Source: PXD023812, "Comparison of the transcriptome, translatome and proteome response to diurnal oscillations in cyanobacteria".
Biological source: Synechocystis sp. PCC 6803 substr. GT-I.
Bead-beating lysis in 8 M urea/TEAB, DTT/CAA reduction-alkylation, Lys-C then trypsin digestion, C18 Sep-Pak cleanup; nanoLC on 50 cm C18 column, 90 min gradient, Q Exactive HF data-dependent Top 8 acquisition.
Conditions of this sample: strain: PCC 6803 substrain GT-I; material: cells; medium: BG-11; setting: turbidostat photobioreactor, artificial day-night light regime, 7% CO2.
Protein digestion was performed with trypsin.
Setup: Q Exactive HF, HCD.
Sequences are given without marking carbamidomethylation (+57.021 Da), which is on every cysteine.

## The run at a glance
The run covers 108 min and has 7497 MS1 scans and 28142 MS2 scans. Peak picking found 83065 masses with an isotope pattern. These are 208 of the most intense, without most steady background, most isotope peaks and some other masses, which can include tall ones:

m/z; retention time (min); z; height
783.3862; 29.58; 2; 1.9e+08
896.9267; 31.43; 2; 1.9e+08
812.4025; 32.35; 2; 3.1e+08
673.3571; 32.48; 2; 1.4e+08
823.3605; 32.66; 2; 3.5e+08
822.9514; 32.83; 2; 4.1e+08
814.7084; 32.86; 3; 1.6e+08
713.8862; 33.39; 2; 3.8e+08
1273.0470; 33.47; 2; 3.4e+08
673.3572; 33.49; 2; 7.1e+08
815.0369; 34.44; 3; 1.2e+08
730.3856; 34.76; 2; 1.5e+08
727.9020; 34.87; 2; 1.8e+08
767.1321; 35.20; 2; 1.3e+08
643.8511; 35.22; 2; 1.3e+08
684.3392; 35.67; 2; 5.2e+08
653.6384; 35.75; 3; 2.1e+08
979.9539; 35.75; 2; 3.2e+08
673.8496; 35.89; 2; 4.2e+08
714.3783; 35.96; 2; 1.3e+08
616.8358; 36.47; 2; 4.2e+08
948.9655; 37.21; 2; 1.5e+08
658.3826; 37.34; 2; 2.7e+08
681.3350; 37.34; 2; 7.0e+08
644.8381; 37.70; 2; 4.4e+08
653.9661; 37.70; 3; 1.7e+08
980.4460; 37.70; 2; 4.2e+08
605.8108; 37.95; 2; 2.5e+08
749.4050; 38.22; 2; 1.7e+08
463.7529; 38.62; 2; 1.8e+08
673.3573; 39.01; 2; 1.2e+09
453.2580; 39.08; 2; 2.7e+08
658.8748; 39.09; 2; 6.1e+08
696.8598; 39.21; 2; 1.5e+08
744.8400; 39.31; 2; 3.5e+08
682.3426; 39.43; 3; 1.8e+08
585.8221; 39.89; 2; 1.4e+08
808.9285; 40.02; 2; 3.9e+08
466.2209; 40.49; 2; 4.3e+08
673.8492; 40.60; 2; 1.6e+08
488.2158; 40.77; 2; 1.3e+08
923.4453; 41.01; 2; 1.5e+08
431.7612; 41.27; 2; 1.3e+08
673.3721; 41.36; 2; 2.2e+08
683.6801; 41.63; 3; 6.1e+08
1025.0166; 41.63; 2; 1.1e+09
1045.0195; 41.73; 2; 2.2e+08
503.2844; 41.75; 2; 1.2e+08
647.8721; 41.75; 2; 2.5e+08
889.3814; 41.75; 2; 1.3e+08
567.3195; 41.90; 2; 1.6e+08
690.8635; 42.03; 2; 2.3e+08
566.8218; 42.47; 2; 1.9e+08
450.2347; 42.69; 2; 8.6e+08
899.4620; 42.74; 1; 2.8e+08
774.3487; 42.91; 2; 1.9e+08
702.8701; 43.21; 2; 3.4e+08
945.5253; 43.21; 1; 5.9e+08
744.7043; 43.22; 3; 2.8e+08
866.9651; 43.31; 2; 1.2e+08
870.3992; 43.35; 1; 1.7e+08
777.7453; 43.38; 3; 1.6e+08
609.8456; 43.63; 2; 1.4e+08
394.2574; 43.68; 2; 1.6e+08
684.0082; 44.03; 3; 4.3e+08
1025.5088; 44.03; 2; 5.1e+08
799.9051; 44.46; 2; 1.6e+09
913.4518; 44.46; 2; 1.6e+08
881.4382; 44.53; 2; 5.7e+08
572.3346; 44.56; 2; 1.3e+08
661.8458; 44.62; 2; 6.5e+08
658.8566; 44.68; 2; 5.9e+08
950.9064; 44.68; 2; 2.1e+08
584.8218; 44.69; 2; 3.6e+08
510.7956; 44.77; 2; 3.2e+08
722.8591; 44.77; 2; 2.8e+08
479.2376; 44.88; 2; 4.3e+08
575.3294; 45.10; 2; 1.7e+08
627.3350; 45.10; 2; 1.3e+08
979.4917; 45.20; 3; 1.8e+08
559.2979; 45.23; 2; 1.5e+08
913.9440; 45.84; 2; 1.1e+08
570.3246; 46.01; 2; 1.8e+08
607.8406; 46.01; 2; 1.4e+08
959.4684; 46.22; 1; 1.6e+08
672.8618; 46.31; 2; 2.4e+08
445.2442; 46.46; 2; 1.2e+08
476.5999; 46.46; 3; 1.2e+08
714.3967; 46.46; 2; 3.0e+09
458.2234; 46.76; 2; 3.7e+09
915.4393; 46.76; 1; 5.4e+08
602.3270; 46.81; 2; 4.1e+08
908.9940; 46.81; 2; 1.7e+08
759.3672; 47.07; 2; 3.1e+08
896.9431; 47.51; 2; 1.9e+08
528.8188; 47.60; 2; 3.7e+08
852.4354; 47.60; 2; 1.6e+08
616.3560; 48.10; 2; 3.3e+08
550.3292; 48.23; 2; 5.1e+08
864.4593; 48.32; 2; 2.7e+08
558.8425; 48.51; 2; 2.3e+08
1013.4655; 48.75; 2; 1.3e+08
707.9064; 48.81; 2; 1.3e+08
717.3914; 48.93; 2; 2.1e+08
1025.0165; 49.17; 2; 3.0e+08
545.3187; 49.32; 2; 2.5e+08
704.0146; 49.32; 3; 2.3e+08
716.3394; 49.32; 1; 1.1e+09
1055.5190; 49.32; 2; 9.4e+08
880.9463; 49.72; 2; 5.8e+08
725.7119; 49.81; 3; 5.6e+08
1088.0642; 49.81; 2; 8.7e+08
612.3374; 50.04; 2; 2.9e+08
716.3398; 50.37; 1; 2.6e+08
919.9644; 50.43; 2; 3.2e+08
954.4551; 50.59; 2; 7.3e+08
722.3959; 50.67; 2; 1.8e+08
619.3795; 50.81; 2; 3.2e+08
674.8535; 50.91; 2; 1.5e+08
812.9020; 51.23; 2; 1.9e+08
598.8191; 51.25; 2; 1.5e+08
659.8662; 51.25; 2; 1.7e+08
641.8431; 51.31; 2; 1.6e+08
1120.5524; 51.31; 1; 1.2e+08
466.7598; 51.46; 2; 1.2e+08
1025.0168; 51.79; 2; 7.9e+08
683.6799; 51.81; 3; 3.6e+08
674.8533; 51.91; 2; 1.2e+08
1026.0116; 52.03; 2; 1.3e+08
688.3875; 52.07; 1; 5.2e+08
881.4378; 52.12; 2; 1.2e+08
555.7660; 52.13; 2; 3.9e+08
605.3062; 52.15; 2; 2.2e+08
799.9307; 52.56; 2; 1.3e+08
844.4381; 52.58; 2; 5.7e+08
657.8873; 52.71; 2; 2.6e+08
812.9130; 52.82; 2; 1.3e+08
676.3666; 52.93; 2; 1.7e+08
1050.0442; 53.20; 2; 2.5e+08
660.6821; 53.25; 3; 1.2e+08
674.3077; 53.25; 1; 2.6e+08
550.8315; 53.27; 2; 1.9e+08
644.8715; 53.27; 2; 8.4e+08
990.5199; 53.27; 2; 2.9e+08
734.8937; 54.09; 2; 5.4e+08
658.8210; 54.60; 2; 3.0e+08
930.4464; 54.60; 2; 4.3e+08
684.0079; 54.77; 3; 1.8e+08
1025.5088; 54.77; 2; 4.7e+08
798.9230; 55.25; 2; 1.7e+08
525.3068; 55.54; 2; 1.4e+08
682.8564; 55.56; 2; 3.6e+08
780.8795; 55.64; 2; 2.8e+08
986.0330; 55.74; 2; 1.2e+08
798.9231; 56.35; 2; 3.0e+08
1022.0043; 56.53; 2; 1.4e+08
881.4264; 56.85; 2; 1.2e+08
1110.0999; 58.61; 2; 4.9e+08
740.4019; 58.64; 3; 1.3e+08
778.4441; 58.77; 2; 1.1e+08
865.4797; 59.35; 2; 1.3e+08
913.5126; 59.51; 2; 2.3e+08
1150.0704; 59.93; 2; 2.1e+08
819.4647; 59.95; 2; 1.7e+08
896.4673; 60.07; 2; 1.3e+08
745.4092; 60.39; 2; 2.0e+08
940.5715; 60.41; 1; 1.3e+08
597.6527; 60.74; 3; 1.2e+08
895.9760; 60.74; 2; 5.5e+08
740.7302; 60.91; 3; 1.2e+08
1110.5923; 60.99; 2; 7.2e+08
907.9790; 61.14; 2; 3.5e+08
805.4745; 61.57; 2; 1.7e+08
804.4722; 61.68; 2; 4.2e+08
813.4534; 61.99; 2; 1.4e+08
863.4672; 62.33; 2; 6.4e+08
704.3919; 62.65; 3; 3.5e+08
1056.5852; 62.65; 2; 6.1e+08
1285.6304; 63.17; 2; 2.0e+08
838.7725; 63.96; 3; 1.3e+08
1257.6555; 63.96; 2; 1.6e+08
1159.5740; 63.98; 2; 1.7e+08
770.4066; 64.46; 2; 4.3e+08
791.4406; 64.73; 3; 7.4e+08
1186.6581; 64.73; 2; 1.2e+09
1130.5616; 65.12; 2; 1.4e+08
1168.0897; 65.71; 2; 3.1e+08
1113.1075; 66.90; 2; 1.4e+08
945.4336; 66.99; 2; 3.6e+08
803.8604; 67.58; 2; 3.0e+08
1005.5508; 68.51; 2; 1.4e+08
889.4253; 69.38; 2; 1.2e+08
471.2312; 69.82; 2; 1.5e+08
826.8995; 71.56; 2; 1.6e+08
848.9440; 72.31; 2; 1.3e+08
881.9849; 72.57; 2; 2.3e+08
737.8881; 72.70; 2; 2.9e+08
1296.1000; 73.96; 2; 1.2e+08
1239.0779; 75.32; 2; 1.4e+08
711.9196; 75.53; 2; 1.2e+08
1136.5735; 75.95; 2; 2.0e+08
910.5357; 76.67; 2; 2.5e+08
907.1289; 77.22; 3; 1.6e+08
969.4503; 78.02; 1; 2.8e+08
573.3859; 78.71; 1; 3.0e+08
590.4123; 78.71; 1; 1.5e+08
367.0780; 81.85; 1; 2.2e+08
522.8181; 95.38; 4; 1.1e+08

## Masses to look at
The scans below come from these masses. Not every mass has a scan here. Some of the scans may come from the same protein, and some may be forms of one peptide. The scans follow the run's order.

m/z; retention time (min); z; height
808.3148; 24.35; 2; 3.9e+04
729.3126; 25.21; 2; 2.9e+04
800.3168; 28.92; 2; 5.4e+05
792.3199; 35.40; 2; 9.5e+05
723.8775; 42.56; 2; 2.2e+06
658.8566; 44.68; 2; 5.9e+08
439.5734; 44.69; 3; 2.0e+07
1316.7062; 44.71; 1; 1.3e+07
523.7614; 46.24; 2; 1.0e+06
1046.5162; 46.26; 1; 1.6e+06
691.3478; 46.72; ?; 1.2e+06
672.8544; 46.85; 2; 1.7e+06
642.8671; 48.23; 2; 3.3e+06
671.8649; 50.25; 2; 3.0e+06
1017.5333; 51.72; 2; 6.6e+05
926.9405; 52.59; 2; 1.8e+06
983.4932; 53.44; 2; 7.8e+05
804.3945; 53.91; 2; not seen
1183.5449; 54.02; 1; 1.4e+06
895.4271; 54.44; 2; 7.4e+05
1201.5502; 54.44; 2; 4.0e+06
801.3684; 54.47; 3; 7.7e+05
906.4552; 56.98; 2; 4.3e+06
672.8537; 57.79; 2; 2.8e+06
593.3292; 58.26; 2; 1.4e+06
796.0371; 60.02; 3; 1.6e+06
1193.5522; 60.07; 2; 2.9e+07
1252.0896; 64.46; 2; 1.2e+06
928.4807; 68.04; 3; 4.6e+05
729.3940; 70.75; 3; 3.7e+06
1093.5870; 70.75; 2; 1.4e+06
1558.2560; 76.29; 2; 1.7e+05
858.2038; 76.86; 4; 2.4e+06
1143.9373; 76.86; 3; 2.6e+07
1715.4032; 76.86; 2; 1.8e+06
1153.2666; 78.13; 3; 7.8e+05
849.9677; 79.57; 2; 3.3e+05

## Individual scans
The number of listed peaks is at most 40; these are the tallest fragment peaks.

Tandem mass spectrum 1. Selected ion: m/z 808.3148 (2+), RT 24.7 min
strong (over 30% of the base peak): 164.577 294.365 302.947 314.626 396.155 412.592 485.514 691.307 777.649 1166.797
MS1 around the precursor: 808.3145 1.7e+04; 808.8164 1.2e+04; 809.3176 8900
Assignments:
691.307  y6
Top hit: EAGCSM(+15.99)CLAM(+15.99)NPDK
P(correct): 60%

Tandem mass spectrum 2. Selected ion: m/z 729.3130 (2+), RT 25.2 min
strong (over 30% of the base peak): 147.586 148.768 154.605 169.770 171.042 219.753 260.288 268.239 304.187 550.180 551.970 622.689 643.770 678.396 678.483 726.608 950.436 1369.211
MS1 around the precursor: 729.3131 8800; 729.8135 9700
Assignments:
950.436  y9
Top hit: M(+15.99)TVCNM(+15.99)SIEGGAR
P(correct): 60%

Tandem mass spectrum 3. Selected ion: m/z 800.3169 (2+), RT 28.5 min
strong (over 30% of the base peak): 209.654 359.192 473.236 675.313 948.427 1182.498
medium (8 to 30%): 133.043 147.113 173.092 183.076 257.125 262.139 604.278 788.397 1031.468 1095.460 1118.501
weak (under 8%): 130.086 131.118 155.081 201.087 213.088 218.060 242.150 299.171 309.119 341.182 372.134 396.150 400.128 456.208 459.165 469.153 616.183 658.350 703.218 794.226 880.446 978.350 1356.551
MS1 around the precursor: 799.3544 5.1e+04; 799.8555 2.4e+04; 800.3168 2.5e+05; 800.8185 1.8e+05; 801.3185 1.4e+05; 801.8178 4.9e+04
Assignments:
130.086  y1-17
133.043  imm. C(cam)
147.113  y1
173.092  a2
183.076  b2-18
201.087  b2
213.088  PD internal
218.060  GC internal
262.139  y2
341.182  y3-18
359.192  y3
400.128  b4-18
456.208  y4-17
473.236  y4
604.278  y5
675.313  y6
788.397  y7
794.226  b7-18
948.427  y8
978.350  b9-18
1031.468  y9-64
1095.460  y9
1118.501  y10-64
1182.498  y10
Top hit: EAGCSM(+15.99)CLAMNPDK
P(correct): 99%

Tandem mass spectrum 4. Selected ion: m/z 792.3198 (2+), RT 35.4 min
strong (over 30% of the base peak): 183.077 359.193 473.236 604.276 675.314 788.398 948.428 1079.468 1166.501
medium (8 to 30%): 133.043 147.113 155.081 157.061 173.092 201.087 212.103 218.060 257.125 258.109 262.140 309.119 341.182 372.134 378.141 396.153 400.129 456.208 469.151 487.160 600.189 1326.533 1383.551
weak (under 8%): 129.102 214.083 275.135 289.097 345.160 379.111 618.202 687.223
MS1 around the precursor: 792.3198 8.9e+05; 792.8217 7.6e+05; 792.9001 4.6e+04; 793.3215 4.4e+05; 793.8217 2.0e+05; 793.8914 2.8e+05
Compared with scan 3, this peptide measures about 15.99 Da lighter. Shared peaks include scan 3's y1, y2, y3, y4, y5, y6, y7 and y8. Moved by the same mass: that scan's y9 to 1079.468, y10 to 1166.501.
Assignments:
129.102  y1-18
133.043  imm. C(cam)
147.113  y1
173.092  a2
183.077  b2-18
201.087  b2
212.103  NP internal
218.060  GC internal
258.109  b3
262.140  y2
289.097  AGC internal
341.182  y3-18
345.160  CLA internal
359.193  y3
379.111  CSM internal
400.129  b4-18
456.208  y4-17
473.236  y4
487.160  b5-18
604.276  y5
618.202  b6-18
675.314  y6
788.398  y7
948.428  y8
1079.468  y9
1166.501  y10
1326.533  y11
1383.551  y12
Top hit: EAGCSMCLAMNPDK
P(correct): 99%

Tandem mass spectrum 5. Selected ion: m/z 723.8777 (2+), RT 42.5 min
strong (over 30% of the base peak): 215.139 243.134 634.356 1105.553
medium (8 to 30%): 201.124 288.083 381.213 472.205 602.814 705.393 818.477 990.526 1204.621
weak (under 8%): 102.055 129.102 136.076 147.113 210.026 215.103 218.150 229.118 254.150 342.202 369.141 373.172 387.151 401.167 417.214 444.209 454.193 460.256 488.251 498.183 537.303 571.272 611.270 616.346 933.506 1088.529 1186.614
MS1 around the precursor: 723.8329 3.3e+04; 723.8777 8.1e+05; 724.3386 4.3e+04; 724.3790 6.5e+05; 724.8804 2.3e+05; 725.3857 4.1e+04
Assignments:
102.055  imm. E
129.102  y1-18
136.076  imm. Y
147.113  y1
201.124  y2-17
215.103  VN(+0.98) internal
215.139  a2
218.150  y2
229.118  EV internal
243.134  b2
254.150  PGV internal
288.083  N(+0.98)GD internal
342.202  b3
381.213  y3
387.151  VN(+0.98)GD internal
401.167  EVN(+0.98)G internal
417.214  PGVY internal
488.251  PGVYA internal
537.303  y5
602.814  y12^2
611.270  b6-18
634.356  y6
705.393  y7
818.477  y8
933.506  y9
990.526  y10
1088.529  y11-17
1105.553  y11
1186.614  y12-18
1204.621  y12
Top hit: IEVN(+0.98)GDLAPGVYAK
P(correct): 99%

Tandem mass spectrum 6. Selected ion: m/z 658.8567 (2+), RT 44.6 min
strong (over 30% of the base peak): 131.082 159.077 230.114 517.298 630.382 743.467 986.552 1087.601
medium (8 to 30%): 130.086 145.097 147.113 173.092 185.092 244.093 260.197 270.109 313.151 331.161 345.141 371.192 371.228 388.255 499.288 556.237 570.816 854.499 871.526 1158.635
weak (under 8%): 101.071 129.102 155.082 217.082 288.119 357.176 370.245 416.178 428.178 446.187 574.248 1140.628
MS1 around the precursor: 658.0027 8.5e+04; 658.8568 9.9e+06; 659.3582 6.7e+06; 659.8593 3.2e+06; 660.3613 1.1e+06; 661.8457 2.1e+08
Assignments:
101.071  imm. Q
129.102  y1-18
130.086  y1-17
131.082  a2
145.097  AT-28 internal
147.113  y1
155.082  AT-18 internal
159.077  b2
173.092  AT internal
217.082  TD internal
230.114  b3
244.093  DQ internal
260.197  y2
270.109  ATD-18 internal
288.119  ATD internal
313.151  b4-18
331.161  b4
345.141  TDQ internal
357.176  DQI internal
370.245  y3-18
371.192  LEQ internal
371.228  y3-17
388.255  y3
416.178  ATDQ internal
428.178  b5-18
446.187  b5
499.288  y4-18
517.298  y4
556.237  b6-18
570.816  y10-18^2
574.248  b6
630.382  y5
743.467  y6
854.499  y7-17
871.526  y7
986.552  y8
1087.601  y9
1140.628  y10-18
1158.635  y10
Top hit: SAATDQILEQLK
P(correct): 99%

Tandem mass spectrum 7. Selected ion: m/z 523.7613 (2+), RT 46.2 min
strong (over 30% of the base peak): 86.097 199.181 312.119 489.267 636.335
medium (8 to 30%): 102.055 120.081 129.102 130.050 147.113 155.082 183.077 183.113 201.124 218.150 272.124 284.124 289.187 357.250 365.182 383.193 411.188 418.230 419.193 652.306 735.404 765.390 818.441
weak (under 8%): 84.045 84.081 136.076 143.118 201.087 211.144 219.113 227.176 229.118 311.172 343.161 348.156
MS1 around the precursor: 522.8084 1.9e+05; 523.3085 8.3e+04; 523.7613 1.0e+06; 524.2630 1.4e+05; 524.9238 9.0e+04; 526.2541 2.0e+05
Assignments:
84.045  a1
84.081  imm. K-17
102.055  imm. E
120.081  imm. F
129.102  y1-18
147.113  y1
155.082  a2
183.077  b2
201.087  AE internal
201.124  y2-17
218.150  y2
219.113  FA internal
229.118  EV internal
272.124  AEA internal
284.124  a3
289.187  y3
312.119  b3
343.161  AEAA internal
348.156  FAE internal
383.193  a4
411.188  b4
418.230  y4
419.193  FAEA internal
489.267  y5
636.335  y6
735.404  y7
Top hit: (-17.03)-QAEVFAEAAK
P(correct): 99%

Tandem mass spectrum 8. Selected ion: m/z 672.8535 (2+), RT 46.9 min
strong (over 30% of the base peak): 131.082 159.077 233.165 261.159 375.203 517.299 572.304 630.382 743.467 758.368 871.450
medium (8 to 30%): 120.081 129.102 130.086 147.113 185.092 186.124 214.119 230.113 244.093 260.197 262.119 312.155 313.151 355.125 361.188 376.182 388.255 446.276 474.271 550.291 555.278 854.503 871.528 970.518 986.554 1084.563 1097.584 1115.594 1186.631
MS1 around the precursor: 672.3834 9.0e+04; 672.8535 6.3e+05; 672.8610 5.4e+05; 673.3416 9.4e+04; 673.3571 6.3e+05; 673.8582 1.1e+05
Relative to scan 6, the neutral mass is about 27.99 Da heavier. Recurring here: scan 6's y1, y2, y3, y4, y5, y6, y7 and y8. Shifted by that mass: that scan's y9 to 1115.594, y10 to 1186.631.
Assignments:
129.102  y1-18
130.086  y1-17
131.082  a2
147.113  y1
159.077  b2
230.113  b3
244.093  DQ internal
260.197  y2
388.255  y3
517.299  y4
630.382  y5
743.467  y6
854.503  y7-17
871.528  y7
986.554  y8
1097.584  y9-18
1115.594  y9
1186.631  y10
Top hit: SAAT(+27.99)DQILEQLK
P(correct): 90%

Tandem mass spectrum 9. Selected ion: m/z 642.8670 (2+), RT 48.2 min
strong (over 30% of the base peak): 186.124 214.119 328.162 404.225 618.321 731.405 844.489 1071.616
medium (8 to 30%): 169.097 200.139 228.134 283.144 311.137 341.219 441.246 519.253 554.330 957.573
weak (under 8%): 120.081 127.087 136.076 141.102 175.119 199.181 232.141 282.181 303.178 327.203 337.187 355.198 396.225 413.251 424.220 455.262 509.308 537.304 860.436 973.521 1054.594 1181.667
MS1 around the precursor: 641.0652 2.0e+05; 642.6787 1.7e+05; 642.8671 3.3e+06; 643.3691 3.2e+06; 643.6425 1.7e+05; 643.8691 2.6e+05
Assignments:
175.119  y1
186.124  a2
200.139  NL-28 internal
214.119  b2
228.134  NL internal
232.141  y2
303.178  y3
311.137  b3-17
327.203  VNL internal
328.162  b3
341.219  NLL internal
404.225  y4
413.251  a4
424.220  b4-17
441.246  b4
519.253  y5
537.304  b5-17
554.330  b5
618.321  y6
731.405  y7
844.489  y8
957.573  y9
1054.594  y10-17
1071.616  y10
Top hit: NVNLLLVDTAGR
P(correct): 99%

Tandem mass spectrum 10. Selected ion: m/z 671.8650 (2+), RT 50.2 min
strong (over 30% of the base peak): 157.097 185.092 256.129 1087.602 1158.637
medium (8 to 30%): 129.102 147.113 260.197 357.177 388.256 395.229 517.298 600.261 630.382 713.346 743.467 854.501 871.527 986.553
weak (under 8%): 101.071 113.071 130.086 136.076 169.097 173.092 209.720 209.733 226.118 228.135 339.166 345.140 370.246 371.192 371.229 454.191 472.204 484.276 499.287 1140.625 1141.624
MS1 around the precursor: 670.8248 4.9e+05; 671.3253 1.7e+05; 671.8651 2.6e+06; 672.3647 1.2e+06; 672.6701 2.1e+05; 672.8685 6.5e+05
Relative to scan 6, this peptide measures about 26.02 Da heavier. The peaks in common include that scan's y3, y4, y5, y6, y7, y8, y9 and y10. Shifted by that mass: scan 6's b2 to 185.092, b3 to 256.129, b4 to 357.177, b5 to 472.204, b6 to 600.261.
Assignments:
101.071  imm. Q
129.102  y1-18
130.086  y1-17
147.113  y1
157.097  a2
173.092  AT internal
185.092  b2
228.135  a3
256.129  b3
260.197  y2
339.166  b4-18
345.140  TDQ internal
357.177  b4
370.246  y3-18
371.192  LEQ internal
371.229  y3-17
388.256  y3
454.191  b5-18
472.204  b5
484.276  QILE internal
499.287  y4-18
517.298  y4
600.261  b6
630.382  y5
713.346  b7
743.467  y6
854.501  y7-17
871.527  y7
986.553  y8
1087.602  y9
1140.625  y10-18
1141.624  y10-18 M+1
1158.637  y10
Top hit: (+26.02)-SAATDQILEQLK
P(correct): 85%

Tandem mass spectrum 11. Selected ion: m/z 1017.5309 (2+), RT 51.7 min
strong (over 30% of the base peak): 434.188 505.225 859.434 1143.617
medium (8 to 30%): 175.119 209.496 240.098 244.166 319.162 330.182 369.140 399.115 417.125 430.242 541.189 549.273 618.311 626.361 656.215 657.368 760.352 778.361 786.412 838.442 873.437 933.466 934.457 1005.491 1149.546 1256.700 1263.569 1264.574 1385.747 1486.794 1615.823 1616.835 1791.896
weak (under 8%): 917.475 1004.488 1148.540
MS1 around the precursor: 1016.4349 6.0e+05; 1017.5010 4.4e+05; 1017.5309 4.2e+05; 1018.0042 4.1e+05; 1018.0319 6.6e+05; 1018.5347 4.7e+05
Assignments:
244.166  y2
330.182  b3-18
657.368  y5
760.352  b7-18
778.361  b7
786.412  y6
873.437  b8-18
917.475  y15^2
1143.617  y9
1256.700  y10
1385.747  y11
1486.794  y12
1615.823  y13
1616.835  y13 M+1
Top hit: LSFAETELPLFEQREPK
P(correct): 99%

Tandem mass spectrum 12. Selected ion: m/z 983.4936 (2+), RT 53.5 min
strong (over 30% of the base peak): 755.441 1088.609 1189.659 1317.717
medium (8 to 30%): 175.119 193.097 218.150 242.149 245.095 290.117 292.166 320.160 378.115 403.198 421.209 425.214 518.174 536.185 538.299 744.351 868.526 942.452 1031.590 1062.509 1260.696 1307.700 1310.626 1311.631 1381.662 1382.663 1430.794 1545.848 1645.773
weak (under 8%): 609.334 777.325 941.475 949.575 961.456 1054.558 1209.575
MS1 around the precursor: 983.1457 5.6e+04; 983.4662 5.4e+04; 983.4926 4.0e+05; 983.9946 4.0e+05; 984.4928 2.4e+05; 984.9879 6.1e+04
Assignments:
218.150  y2
242.149  LGA internal
290.117  b3
378.115  MMD internal
425.214  PGAQA internal
518.174  b5-18
536.185  b5
538.299  PGAQAI internal
755.441  y8
777.325  b8
868.526  y9
1031.590  y10
1088.609  y11
1189.659  y12
1260.696  y13
1317.717  y14
1430.794  y15
Top hit: SAMMDLGATGYLPGAQAIAK
P(correct): 99%

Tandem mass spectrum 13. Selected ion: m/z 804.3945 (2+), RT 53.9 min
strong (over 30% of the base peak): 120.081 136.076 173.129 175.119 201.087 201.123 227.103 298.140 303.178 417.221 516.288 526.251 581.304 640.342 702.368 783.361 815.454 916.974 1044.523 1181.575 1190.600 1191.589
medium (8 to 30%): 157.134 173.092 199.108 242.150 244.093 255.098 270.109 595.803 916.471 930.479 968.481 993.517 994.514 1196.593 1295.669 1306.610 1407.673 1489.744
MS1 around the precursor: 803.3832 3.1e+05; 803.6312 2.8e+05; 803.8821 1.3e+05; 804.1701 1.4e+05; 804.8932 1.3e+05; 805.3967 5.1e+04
Assignments:
120.081  imm. F
173.129  a2
175.119  y1
201.123  b2
303.178  y2
417.221  y3
516.288  y4
702.368  y5
815.454  y6
930.479  y7
1044.523  y8
1306.610  y10
1407.673  y11
Top hit: SLTDFNDIWVNQR
P(correct): 99%

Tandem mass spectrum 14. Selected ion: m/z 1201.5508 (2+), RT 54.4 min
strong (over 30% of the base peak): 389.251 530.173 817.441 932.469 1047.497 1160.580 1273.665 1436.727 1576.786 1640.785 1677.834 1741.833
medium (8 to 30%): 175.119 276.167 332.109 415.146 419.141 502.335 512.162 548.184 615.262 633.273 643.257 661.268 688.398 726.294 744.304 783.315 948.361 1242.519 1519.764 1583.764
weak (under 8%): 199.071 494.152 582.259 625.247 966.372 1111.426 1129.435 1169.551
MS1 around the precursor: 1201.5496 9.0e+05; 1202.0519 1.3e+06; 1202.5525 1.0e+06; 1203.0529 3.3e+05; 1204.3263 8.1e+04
Assignments:
175.119  y1
199.071  b2-18
276.167  y2
332.109  TDD internal
389.251  y3
415.146  b4-18
419.141  STDD internal
502.335  y4
530.173  b5-18
548.184  b5
633.273  a6
643.257  b6-18
661.268  b6
688.398  y6
744.304  b7-18
817.441  y7
932.469  y8
948.361  b9-18
966.372  b9
1047.497  y9
1111.426  b10-18
1129.435  b10
1160.580  y10
1169.551  precursor-64^2
1242.519  b11
1273.665  y11
1436.727  y12
1519.764  y13-64
1576.786  y14-64
1583.764  y13
1640.785  y14
1677.834  y15-64
1741.833  y15
Top hit: ESTDDITGM(+15.99)YLIDDEGEIITR
P(correct): 99%

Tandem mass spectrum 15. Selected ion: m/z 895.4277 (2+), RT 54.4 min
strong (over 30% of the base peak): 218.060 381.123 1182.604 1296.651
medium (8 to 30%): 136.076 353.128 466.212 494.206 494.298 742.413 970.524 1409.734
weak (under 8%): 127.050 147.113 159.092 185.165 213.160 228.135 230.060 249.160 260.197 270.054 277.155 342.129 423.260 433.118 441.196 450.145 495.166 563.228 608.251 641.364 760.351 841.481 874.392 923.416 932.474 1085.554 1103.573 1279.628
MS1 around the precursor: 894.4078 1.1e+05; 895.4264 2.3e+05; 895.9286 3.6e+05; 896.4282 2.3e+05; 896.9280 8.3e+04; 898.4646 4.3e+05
Assignments:
136.076  imm. Y
147.113  y1
218.060  b2
228.135  IN internal
249.160  YI-28 internal
260.197  y2
277.155  YI internal
342.129  PDE internal
353.128  a3
381.123  b3
423.260  y3
441.196  PDEV internal
466.212  a4
494.206  b4
494.298  y4
608.251  b5
641.364  y5
742.413  y6
841.481  y7
970.524  y8
1085.554  y9
1182.604  y10
1279.628  y11-17
1296.651  y11
1409.734  y12
Top hit: CGYINPDEVTFAYLK
P(correct): 99%

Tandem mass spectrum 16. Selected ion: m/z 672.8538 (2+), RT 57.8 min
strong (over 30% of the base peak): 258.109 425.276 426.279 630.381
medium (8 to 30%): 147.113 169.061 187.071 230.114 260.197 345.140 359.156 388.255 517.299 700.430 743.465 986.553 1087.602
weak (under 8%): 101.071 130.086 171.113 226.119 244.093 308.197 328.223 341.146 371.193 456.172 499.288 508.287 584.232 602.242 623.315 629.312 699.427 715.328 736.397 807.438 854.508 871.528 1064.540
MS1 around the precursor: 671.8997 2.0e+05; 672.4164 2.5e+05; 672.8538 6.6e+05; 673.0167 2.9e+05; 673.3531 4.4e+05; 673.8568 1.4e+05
Same precursor as scan 8, but 11 min later. A modification may sit on another residue here, which would move the fragments between the two sites. Shared peaks include scan 8's y1, y2, y3, y4, y5, y6, y7 and y8.
Assignments:
101.071  imm. Q
130.086  y1-17
147.113  y1
169.061  b2-18
187.071  b2
230.114  a3
244.093  DQ internal
258.109  b3
260.197  y2
341.146  b4-18
345.140  TDQ internal
359.156  b4
371.193  LEQ internal
388.255  y3
456.172  b5-18
499.288  y4-18
517.299  y4
584.232  b6-18
602.242  b6
630.381  y5
715.328  b7
743.465  y6
871.528  y7
986.553  y8
1087.602  y9
Top hit: (+27.99)-SAATDQILEQLK
P(correct): 80%
Other candidates: S(+27.99)AATDQILEQLK (5%)
Same sequence; the site is what is uncertain.

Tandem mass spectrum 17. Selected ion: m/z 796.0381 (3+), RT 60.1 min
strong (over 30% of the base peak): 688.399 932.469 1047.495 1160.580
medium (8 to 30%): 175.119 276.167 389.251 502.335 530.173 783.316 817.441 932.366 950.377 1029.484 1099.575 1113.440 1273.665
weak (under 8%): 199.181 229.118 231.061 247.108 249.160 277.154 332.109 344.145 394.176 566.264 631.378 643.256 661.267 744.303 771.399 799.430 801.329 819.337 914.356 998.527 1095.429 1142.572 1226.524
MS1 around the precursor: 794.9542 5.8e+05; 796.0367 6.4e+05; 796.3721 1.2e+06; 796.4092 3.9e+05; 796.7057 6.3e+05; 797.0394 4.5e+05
Against scan 14, the neutral mass is about 15.99 Da lighter. Shared peaks include scan 14's y3, y4, y6, y7, y8, y9, y10 and y11. Shifted by that mass: scan 14's b9 to 950.377, b10 to 1113.440, b11 to 1226.524.
Assignments:
175.119  y1
229.118  DI internal
231.061  DD internal
249.160  YL-28 internal
276.167  y2
277.154  YL internal
332.109  TDD internal
344.145  DDI internal
389.251  y3
502.335  y4
530.173  b5-18
631.378  y5
643.256  b6-18
661.267  b6
688.399  y6
744.303  b7-18
799.430  y7-18
801.329  b8-18
817.441  y7
819.337  b8
932.366  b9-18
932.469  y8
950.377  b9
1029.484  y9-18
1047.495  y9
1095.429  b10-18
1113.440  b10
1142.572  y10-18
1160.580  y10
1226.524  b11
1273.665  y11
Top hit: ESTDDITGMYLIDDEGEIITR
P(correct): 99%

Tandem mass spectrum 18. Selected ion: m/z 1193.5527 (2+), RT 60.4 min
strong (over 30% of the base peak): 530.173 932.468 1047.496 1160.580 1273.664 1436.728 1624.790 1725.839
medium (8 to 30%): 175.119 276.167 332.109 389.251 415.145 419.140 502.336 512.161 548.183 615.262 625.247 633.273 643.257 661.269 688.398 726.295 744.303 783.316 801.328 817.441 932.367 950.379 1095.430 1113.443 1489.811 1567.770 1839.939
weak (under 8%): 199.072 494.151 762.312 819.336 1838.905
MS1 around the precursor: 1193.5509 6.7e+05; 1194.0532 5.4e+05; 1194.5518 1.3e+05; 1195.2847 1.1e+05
The same neutral mass as scan 17, at another charge and at about the same time. Shared peaks include scan 17's y3, y4, y6, y7, y8, y9, y10 and y11.
Assignments:
175.119  y1
199.072  b2-18
276.167  y2
332.109  TDD internal
389.251  y3
415.145  b4-18
419.140  STDD internal
502.336  y4
530.173  b5-18
548.183  b5
633.273  a6
643.257  b6-18
661.269  b6
688.398  y6
744.303  b7-18
762.312  b7
801.328  b8-18
817.441  y7
819.336  b8
932.367  b9-18
932.468  y8
950.379  b9
1047.496  y9
1095.430  b10-18
1113.443  b10
1160.580  y10
1273.664  y11
1436.728  y12
1567.770  y13
1624.790  y14
1725.839  y15
Top hit: ESTDDITGMYLIDDEGEIITR
P(correct): 99%

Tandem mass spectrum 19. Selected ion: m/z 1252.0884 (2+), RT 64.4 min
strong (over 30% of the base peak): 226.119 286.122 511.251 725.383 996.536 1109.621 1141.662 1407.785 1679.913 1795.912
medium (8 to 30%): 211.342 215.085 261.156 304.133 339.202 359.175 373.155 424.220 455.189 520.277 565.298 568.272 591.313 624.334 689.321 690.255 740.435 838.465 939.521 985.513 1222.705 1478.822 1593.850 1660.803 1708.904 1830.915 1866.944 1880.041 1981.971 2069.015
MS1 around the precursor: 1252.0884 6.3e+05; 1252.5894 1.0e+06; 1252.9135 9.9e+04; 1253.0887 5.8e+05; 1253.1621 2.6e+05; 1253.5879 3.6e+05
Assignments:
215.085  b2-18
261.156  y2
286.122  b3-18
304.133  b3
424.220  y3
511.251  y4
624.334  y5
690.255  b7-18
725.383  y6
838.465  y7
939.521  y8
996.536  y9
1109.621  y10
1222.705  y11
1407.785  y13
1478.822  y14
1593.850  y15
1795.912  y17
1866.944  y18
1981.971  y19
2069.015  y20
Top hit: MTAMSN(+0.98)ASDN(+0.98)AGQLIGTLTLSYNK
P(correct): 98%

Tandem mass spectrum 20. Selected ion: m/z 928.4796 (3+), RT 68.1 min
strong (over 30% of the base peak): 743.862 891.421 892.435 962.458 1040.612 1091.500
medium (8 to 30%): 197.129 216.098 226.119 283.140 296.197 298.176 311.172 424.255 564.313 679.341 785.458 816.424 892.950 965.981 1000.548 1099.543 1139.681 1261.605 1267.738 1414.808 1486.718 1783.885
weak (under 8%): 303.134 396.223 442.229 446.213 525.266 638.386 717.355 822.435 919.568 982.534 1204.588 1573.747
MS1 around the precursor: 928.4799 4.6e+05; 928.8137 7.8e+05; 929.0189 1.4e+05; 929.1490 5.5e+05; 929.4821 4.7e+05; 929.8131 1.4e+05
Assignments:
197.129  PV internal
216.098  b2
226.119  QP internal
283.140  PQG internal
296.197  PVV internal
298.176  PLS internal
396.223  PQGL internal
424.255  QPVV internal
446.213  y7^2
525.266  PQGLE internal
564.313  y4
638.386  PVVQTL internal
679.341  y5
743.862  y13^2
891.421  y7
962.458  y8
965.981  y17^2
982.534  b9-18
1000.548  b9
1091.500  y9
1204.588  y10
1261.605  y11
1486.718  y13
1573.747  y14
1783.885  y16
Top hit: SQPVVQTLFPLSPQGLEAPDDEIFR
P(correct): 99%

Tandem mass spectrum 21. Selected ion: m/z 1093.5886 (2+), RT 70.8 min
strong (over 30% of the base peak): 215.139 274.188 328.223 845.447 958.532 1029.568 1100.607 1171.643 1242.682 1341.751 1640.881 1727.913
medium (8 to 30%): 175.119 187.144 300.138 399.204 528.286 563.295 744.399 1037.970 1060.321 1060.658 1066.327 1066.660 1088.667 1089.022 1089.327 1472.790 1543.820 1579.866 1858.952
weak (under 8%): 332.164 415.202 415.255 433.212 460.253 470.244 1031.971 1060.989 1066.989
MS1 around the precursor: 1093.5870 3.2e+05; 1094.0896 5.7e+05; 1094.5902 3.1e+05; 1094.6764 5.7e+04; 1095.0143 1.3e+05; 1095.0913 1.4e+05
Assignments:
175.119  y1
187.144  a2
215.139  b2
274.188  y2
300.138  PAM internal
328.223  b3
332.164  LMS internal
399.204  PAMV internal
460.253  y4
470.244  PAMVA internal
528.286  b5-18
744.399  y7
845.447  y8
958.532  y9
1029.568  y10
1100.607  y11
1171.643  y12
1242.682  y13
1472.790  y15
1543.820  y16
1640.881  y17
1727.913  y18
1858.952  y19
Top hit: TLLMSPAMVAAAAITGQVADVR
P(correct): 99%

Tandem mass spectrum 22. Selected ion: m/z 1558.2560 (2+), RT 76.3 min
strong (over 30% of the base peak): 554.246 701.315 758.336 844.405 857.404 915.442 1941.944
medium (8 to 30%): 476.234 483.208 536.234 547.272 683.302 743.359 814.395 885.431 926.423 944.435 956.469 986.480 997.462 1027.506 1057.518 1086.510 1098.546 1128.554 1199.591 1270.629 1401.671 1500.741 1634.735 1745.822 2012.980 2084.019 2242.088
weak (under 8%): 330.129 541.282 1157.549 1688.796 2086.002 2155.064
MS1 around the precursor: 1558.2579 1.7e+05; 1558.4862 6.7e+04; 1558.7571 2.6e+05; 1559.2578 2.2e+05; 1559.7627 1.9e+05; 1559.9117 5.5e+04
Assignments:
330.129  EEA internal
476.234  y4
483.208  b4-17
541.282  PVGGMV internal
547.272  y5
554.246  b5-17
701.315  b6-17
758.336  b7-17
844.405  y8
857.404  b8-17
915.442  y9
944.435  b9-17
986.480  y10
1057.518  y11
1086.510  b11-17
1128.554  y12
1157.549  b12-17
1199.591  y13
1270.629  y14
1401.671  y15
1500.741  y16
1688.796  y18
1745.822  y19
1941.944  y21
2012.980  y22
2084.019  y23
2155.064  y24
2242.088  y25
Top hit: QIEEAFGVSAAAPVGGMVMAAAAAAPAEAAEEK
P(correct): 99%

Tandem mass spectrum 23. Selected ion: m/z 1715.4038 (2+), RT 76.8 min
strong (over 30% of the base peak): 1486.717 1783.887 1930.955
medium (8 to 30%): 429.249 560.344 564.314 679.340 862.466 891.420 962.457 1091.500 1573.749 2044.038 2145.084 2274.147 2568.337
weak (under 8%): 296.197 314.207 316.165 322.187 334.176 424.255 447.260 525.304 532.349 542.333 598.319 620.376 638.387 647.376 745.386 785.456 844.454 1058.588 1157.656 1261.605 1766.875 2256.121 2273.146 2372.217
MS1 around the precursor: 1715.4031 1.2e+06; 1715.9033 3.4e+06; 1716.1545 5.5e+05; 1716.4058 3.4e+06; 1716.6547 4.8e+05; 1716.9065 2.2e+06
Against scan 20, the neutral mass is about 646.38 Da heavier. The peaks in common include that scan's y5, y7, y8, y9, y11, y13, y14 and y16. Shifted by that mass: scan 20's b2 to 862.466 (b8 here).
Assignments:
296.197  PVV internal
314.207  SLI internal
316.165  b3-18
322.187  y2
334.176  b3
424.255  QPVV internal
429.249  b4-18
447.260  b4
525.304  PVVQT internal
532.349  a5
542.333  b5-18
560.344  b5
564.314  y4
638.387  PVVQTL internal
647.376  b6
679.340  y5
844.454  b8-18
862.466  b8
891.420  y7
962.457  y8
1058.588  b10
1091.500  y9
1157.656  b11
1261.605  y11
1486.717  y13
1573.749  y14
1783.887  y16
1930.955  y17
2044.038  y18
2145.084  y19
2256.121  y20-17
2273.146  y20
2274.147  y20 M+1
2372.217  y21
2568.337  y23
Top hit: FVSLISSQPVVQTLFPLSPQGLEAPDDEIFR
P(correct): 99%

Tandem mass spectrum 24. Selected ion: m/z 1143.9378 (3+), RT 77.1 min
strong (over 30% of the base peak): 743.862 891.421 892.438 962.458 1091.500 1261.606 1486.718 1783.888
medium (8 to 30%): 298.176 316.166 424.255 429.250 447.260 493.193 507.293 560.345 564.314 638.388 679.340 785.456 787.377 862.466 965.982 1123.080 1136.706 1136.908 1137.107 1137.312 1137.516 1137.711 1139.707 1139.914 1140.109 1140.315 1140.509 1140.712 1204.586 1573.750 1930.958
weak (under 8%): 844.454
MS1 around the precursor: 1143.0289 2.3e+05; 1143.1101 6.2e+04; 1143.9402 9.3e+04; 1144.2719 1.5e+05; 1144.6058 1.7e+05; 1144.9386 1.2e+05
Same neutral mass as scan 23, in a different charge state and at about the same time. Shared peaks include scan 23's y7, y8, y9, y11, y13, y14, y16 and y17.
Assignments:
298.176  PLS internal
316.166  b3-18
424.255  QPVV internal
429.250  b4-18
447.260  b4
560.345  b5
564.314  y4
638.388  PVVQTL internal
679.340  y5
743.862  y13^2
787.377  y14^2
844.454  b8-18
862.466  b8
891.421  y7
962.458  y8
965.982  y17^2
1091.500  y9
1204.586  y10
1261.606  y11
1486.718  y13
1573.750  y14
1783.888  y16
1930.958  y17
Top hit: FVSLISSQPVVQTLFPLSPQGLEAPDDEIFR
P(correct): 90%

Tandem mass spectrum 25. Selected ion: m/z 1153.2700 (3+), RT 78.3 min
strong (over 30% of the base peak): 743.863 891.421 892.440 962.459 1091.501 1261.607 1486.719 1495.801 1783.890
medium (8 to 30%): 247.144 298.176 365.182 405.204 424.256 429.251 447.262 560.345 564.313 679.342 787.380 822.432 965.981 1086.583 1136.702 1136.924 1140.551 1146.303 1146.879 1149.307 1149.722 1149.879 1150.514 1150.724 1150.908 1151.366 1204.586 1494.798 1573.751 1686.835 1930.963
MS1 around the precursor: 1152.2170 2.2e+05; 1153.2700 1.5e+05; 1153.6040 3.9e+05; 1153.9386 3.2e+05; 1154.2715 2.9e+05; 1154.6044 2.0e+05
Assignments: none made
Top hit: no reliable match

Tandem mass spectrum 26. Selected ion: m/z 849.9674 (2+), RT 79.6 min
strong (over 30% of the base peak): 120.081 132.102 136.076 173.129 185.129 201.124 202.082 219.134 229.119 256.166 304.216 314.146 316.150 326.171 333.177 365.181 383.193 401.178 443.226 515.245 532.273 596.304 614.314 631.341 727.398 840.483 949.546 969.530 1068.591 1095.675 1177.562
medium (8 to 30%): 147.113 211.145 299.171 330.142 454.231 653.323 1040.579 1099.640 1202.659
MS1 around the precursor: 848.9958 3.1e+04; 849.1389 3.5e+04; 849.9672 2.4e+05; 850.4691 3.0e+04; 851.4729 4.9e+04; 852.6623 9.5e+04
Assignments:
132.102  y1
185.129  AI internal
201.124  y2-18
202.082  NS internal
219.134  y2
229.119  EV internal
256.166  b3
299.171  VAGA internal
314.146  AGAN internal
316.150  y3-17
330.142  GANS internal
333.177  y3
443.226  y5-18
515.245  y6-17
532.273  y6
596.304  b6-18
614.314  b6
631.341  y7
727.398  b7
840.483  b8
969.530  b9
1068.591  b10
Top hit: AAITQELLEVVAGANSL
P(correct): 99%

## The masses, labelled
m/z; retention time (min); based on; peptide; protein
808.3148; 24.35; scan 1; EAGCSM(+15.99)CLAM(+15.99)NPDK (uncertain); leuC, if the peptide is right
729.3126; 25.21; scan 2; M(+15.99)TVCNM(+15.99)SIEGGAR (uncertain); leuC, if the peptide is right
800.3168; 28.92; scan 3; EAGCSM(+15.99)CLAMNPDK; leuC
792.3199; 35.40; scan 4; EAGCSMCLAMNPDK; leuC
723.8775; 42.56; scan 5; IEVN(+0.98)GDLAPGVYAK; leuC
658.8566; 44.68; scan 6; SAATDQILEQLK; rplL
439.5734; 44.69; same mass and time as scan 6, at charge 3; SAATDQILEQLK; rplL
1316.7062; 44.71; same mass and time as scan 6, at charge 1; SAATDQILEQLK; rplL
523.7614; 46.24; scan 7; (-17.03)-QAEVFAEAAK; ftsY
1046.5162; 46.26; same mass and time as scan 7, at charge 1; (-17.03)-QAEVFAEAAK; ftsY
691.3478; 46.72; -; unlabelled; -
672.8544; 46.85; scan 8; SAAT(+27.99)DQILEQLK; rplL
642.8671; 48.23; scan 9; NVNLLLVDTAGR; ftsY
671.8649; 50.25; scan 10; (+26.02)-SAATDQILEQLK; rplL
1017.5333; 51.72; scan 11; LSFAETELPLFEQREPK; atpG
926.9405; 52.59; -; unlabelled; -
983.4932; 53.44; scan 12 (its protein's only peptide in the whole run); SAMMDLGATGYLPGAQAIAK; cpcE (rests on one peptide)
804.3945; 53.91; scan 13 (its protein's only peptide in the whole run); SLTDFNDIWVNQR; truA (rests on one peptide)
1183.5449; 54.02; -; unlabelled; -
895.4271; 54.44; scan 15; CGYINPDEVTFAYLK; leuC
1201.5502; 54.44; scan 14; ESTDDITGM(+15.99)YLIDDEGEIITR; psb28
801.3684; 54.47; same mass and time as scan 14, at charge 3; ESTDDITGM(+15.99)YLIDDEGEIITR; psb28
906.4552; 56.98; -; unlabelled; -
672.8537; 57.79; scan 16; (+27.99)-SAATDQILEQLK (site uncertain); rplL
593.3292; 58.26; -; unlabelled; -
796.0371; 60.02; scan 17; ESTDDITGMYLIDDEGEIITR; psb28
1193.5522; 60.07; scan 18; ESTDDITGMYLIDDEGEIITR; psb28
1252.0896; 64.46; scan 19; MTAMSN(+0.98)ASDN(+0.98)AGQLIGTLTLSYNK; atpG
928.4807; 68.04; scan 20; SQPVVQTLFPLSPQGLEAPDDEIFR; atpG
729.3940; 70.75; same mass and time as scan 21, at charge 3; TLLMSPAMVAAAAITGQVADVR; leuC
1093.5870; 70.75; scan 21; TLLMSPAMVAAAAITGQVADVR; leuC
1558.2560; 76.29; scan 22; QIEEAFGVSAAAPVGGMVMAAAAAAPAEAAEEK; rplL
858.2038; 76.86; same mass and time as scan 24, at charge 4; FVSLISSQPVVQTLFPLSPQGLEAPDDEIFR; atpG
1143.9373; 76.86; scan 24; FVSLISSQPVVQTLFPLSPQGLEAPDDEIFR; atpG
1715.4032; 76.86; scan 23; FVSLISSQPVVQTLFPLSPQGLEAPDDEIFR; atpG
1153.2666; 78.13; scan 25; unlabelled; -
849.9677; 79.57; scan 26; AAITQELLEVVAGANSL; atpG

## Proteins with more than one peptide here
- Scans 3, 4, 5, 15 and 21: 4 peptides of 3-isopropylmalate dehydratase large subunit (leuC, P54384). These scans cover residues 169-182, 231-245, 404-417 and 443-464 of its 468 residues. Scans 1 and 2 may belong here too.
- Scans 6, 8, 10, 16 and 22: 2 peptides of Large ribosomal subunit protein bL12 (rplL, P23349). These scans cover residues 2-13 and 26-58 of its 128 residues.
- Scans 7 and 9: 2 peptides of Signal recognition particle receptor FtsY (ftsY, P73930). These scans cover residues 384-395 and 439-448 of its 504 residues.
- Scans 11, 19, 20, 23, 24 and 26: 5 peptides of ATP synthase gamma chain (atpG, P17253). These scans cover residues 60-76, 177-207, 271-294 and 298-314 of its 314 residues.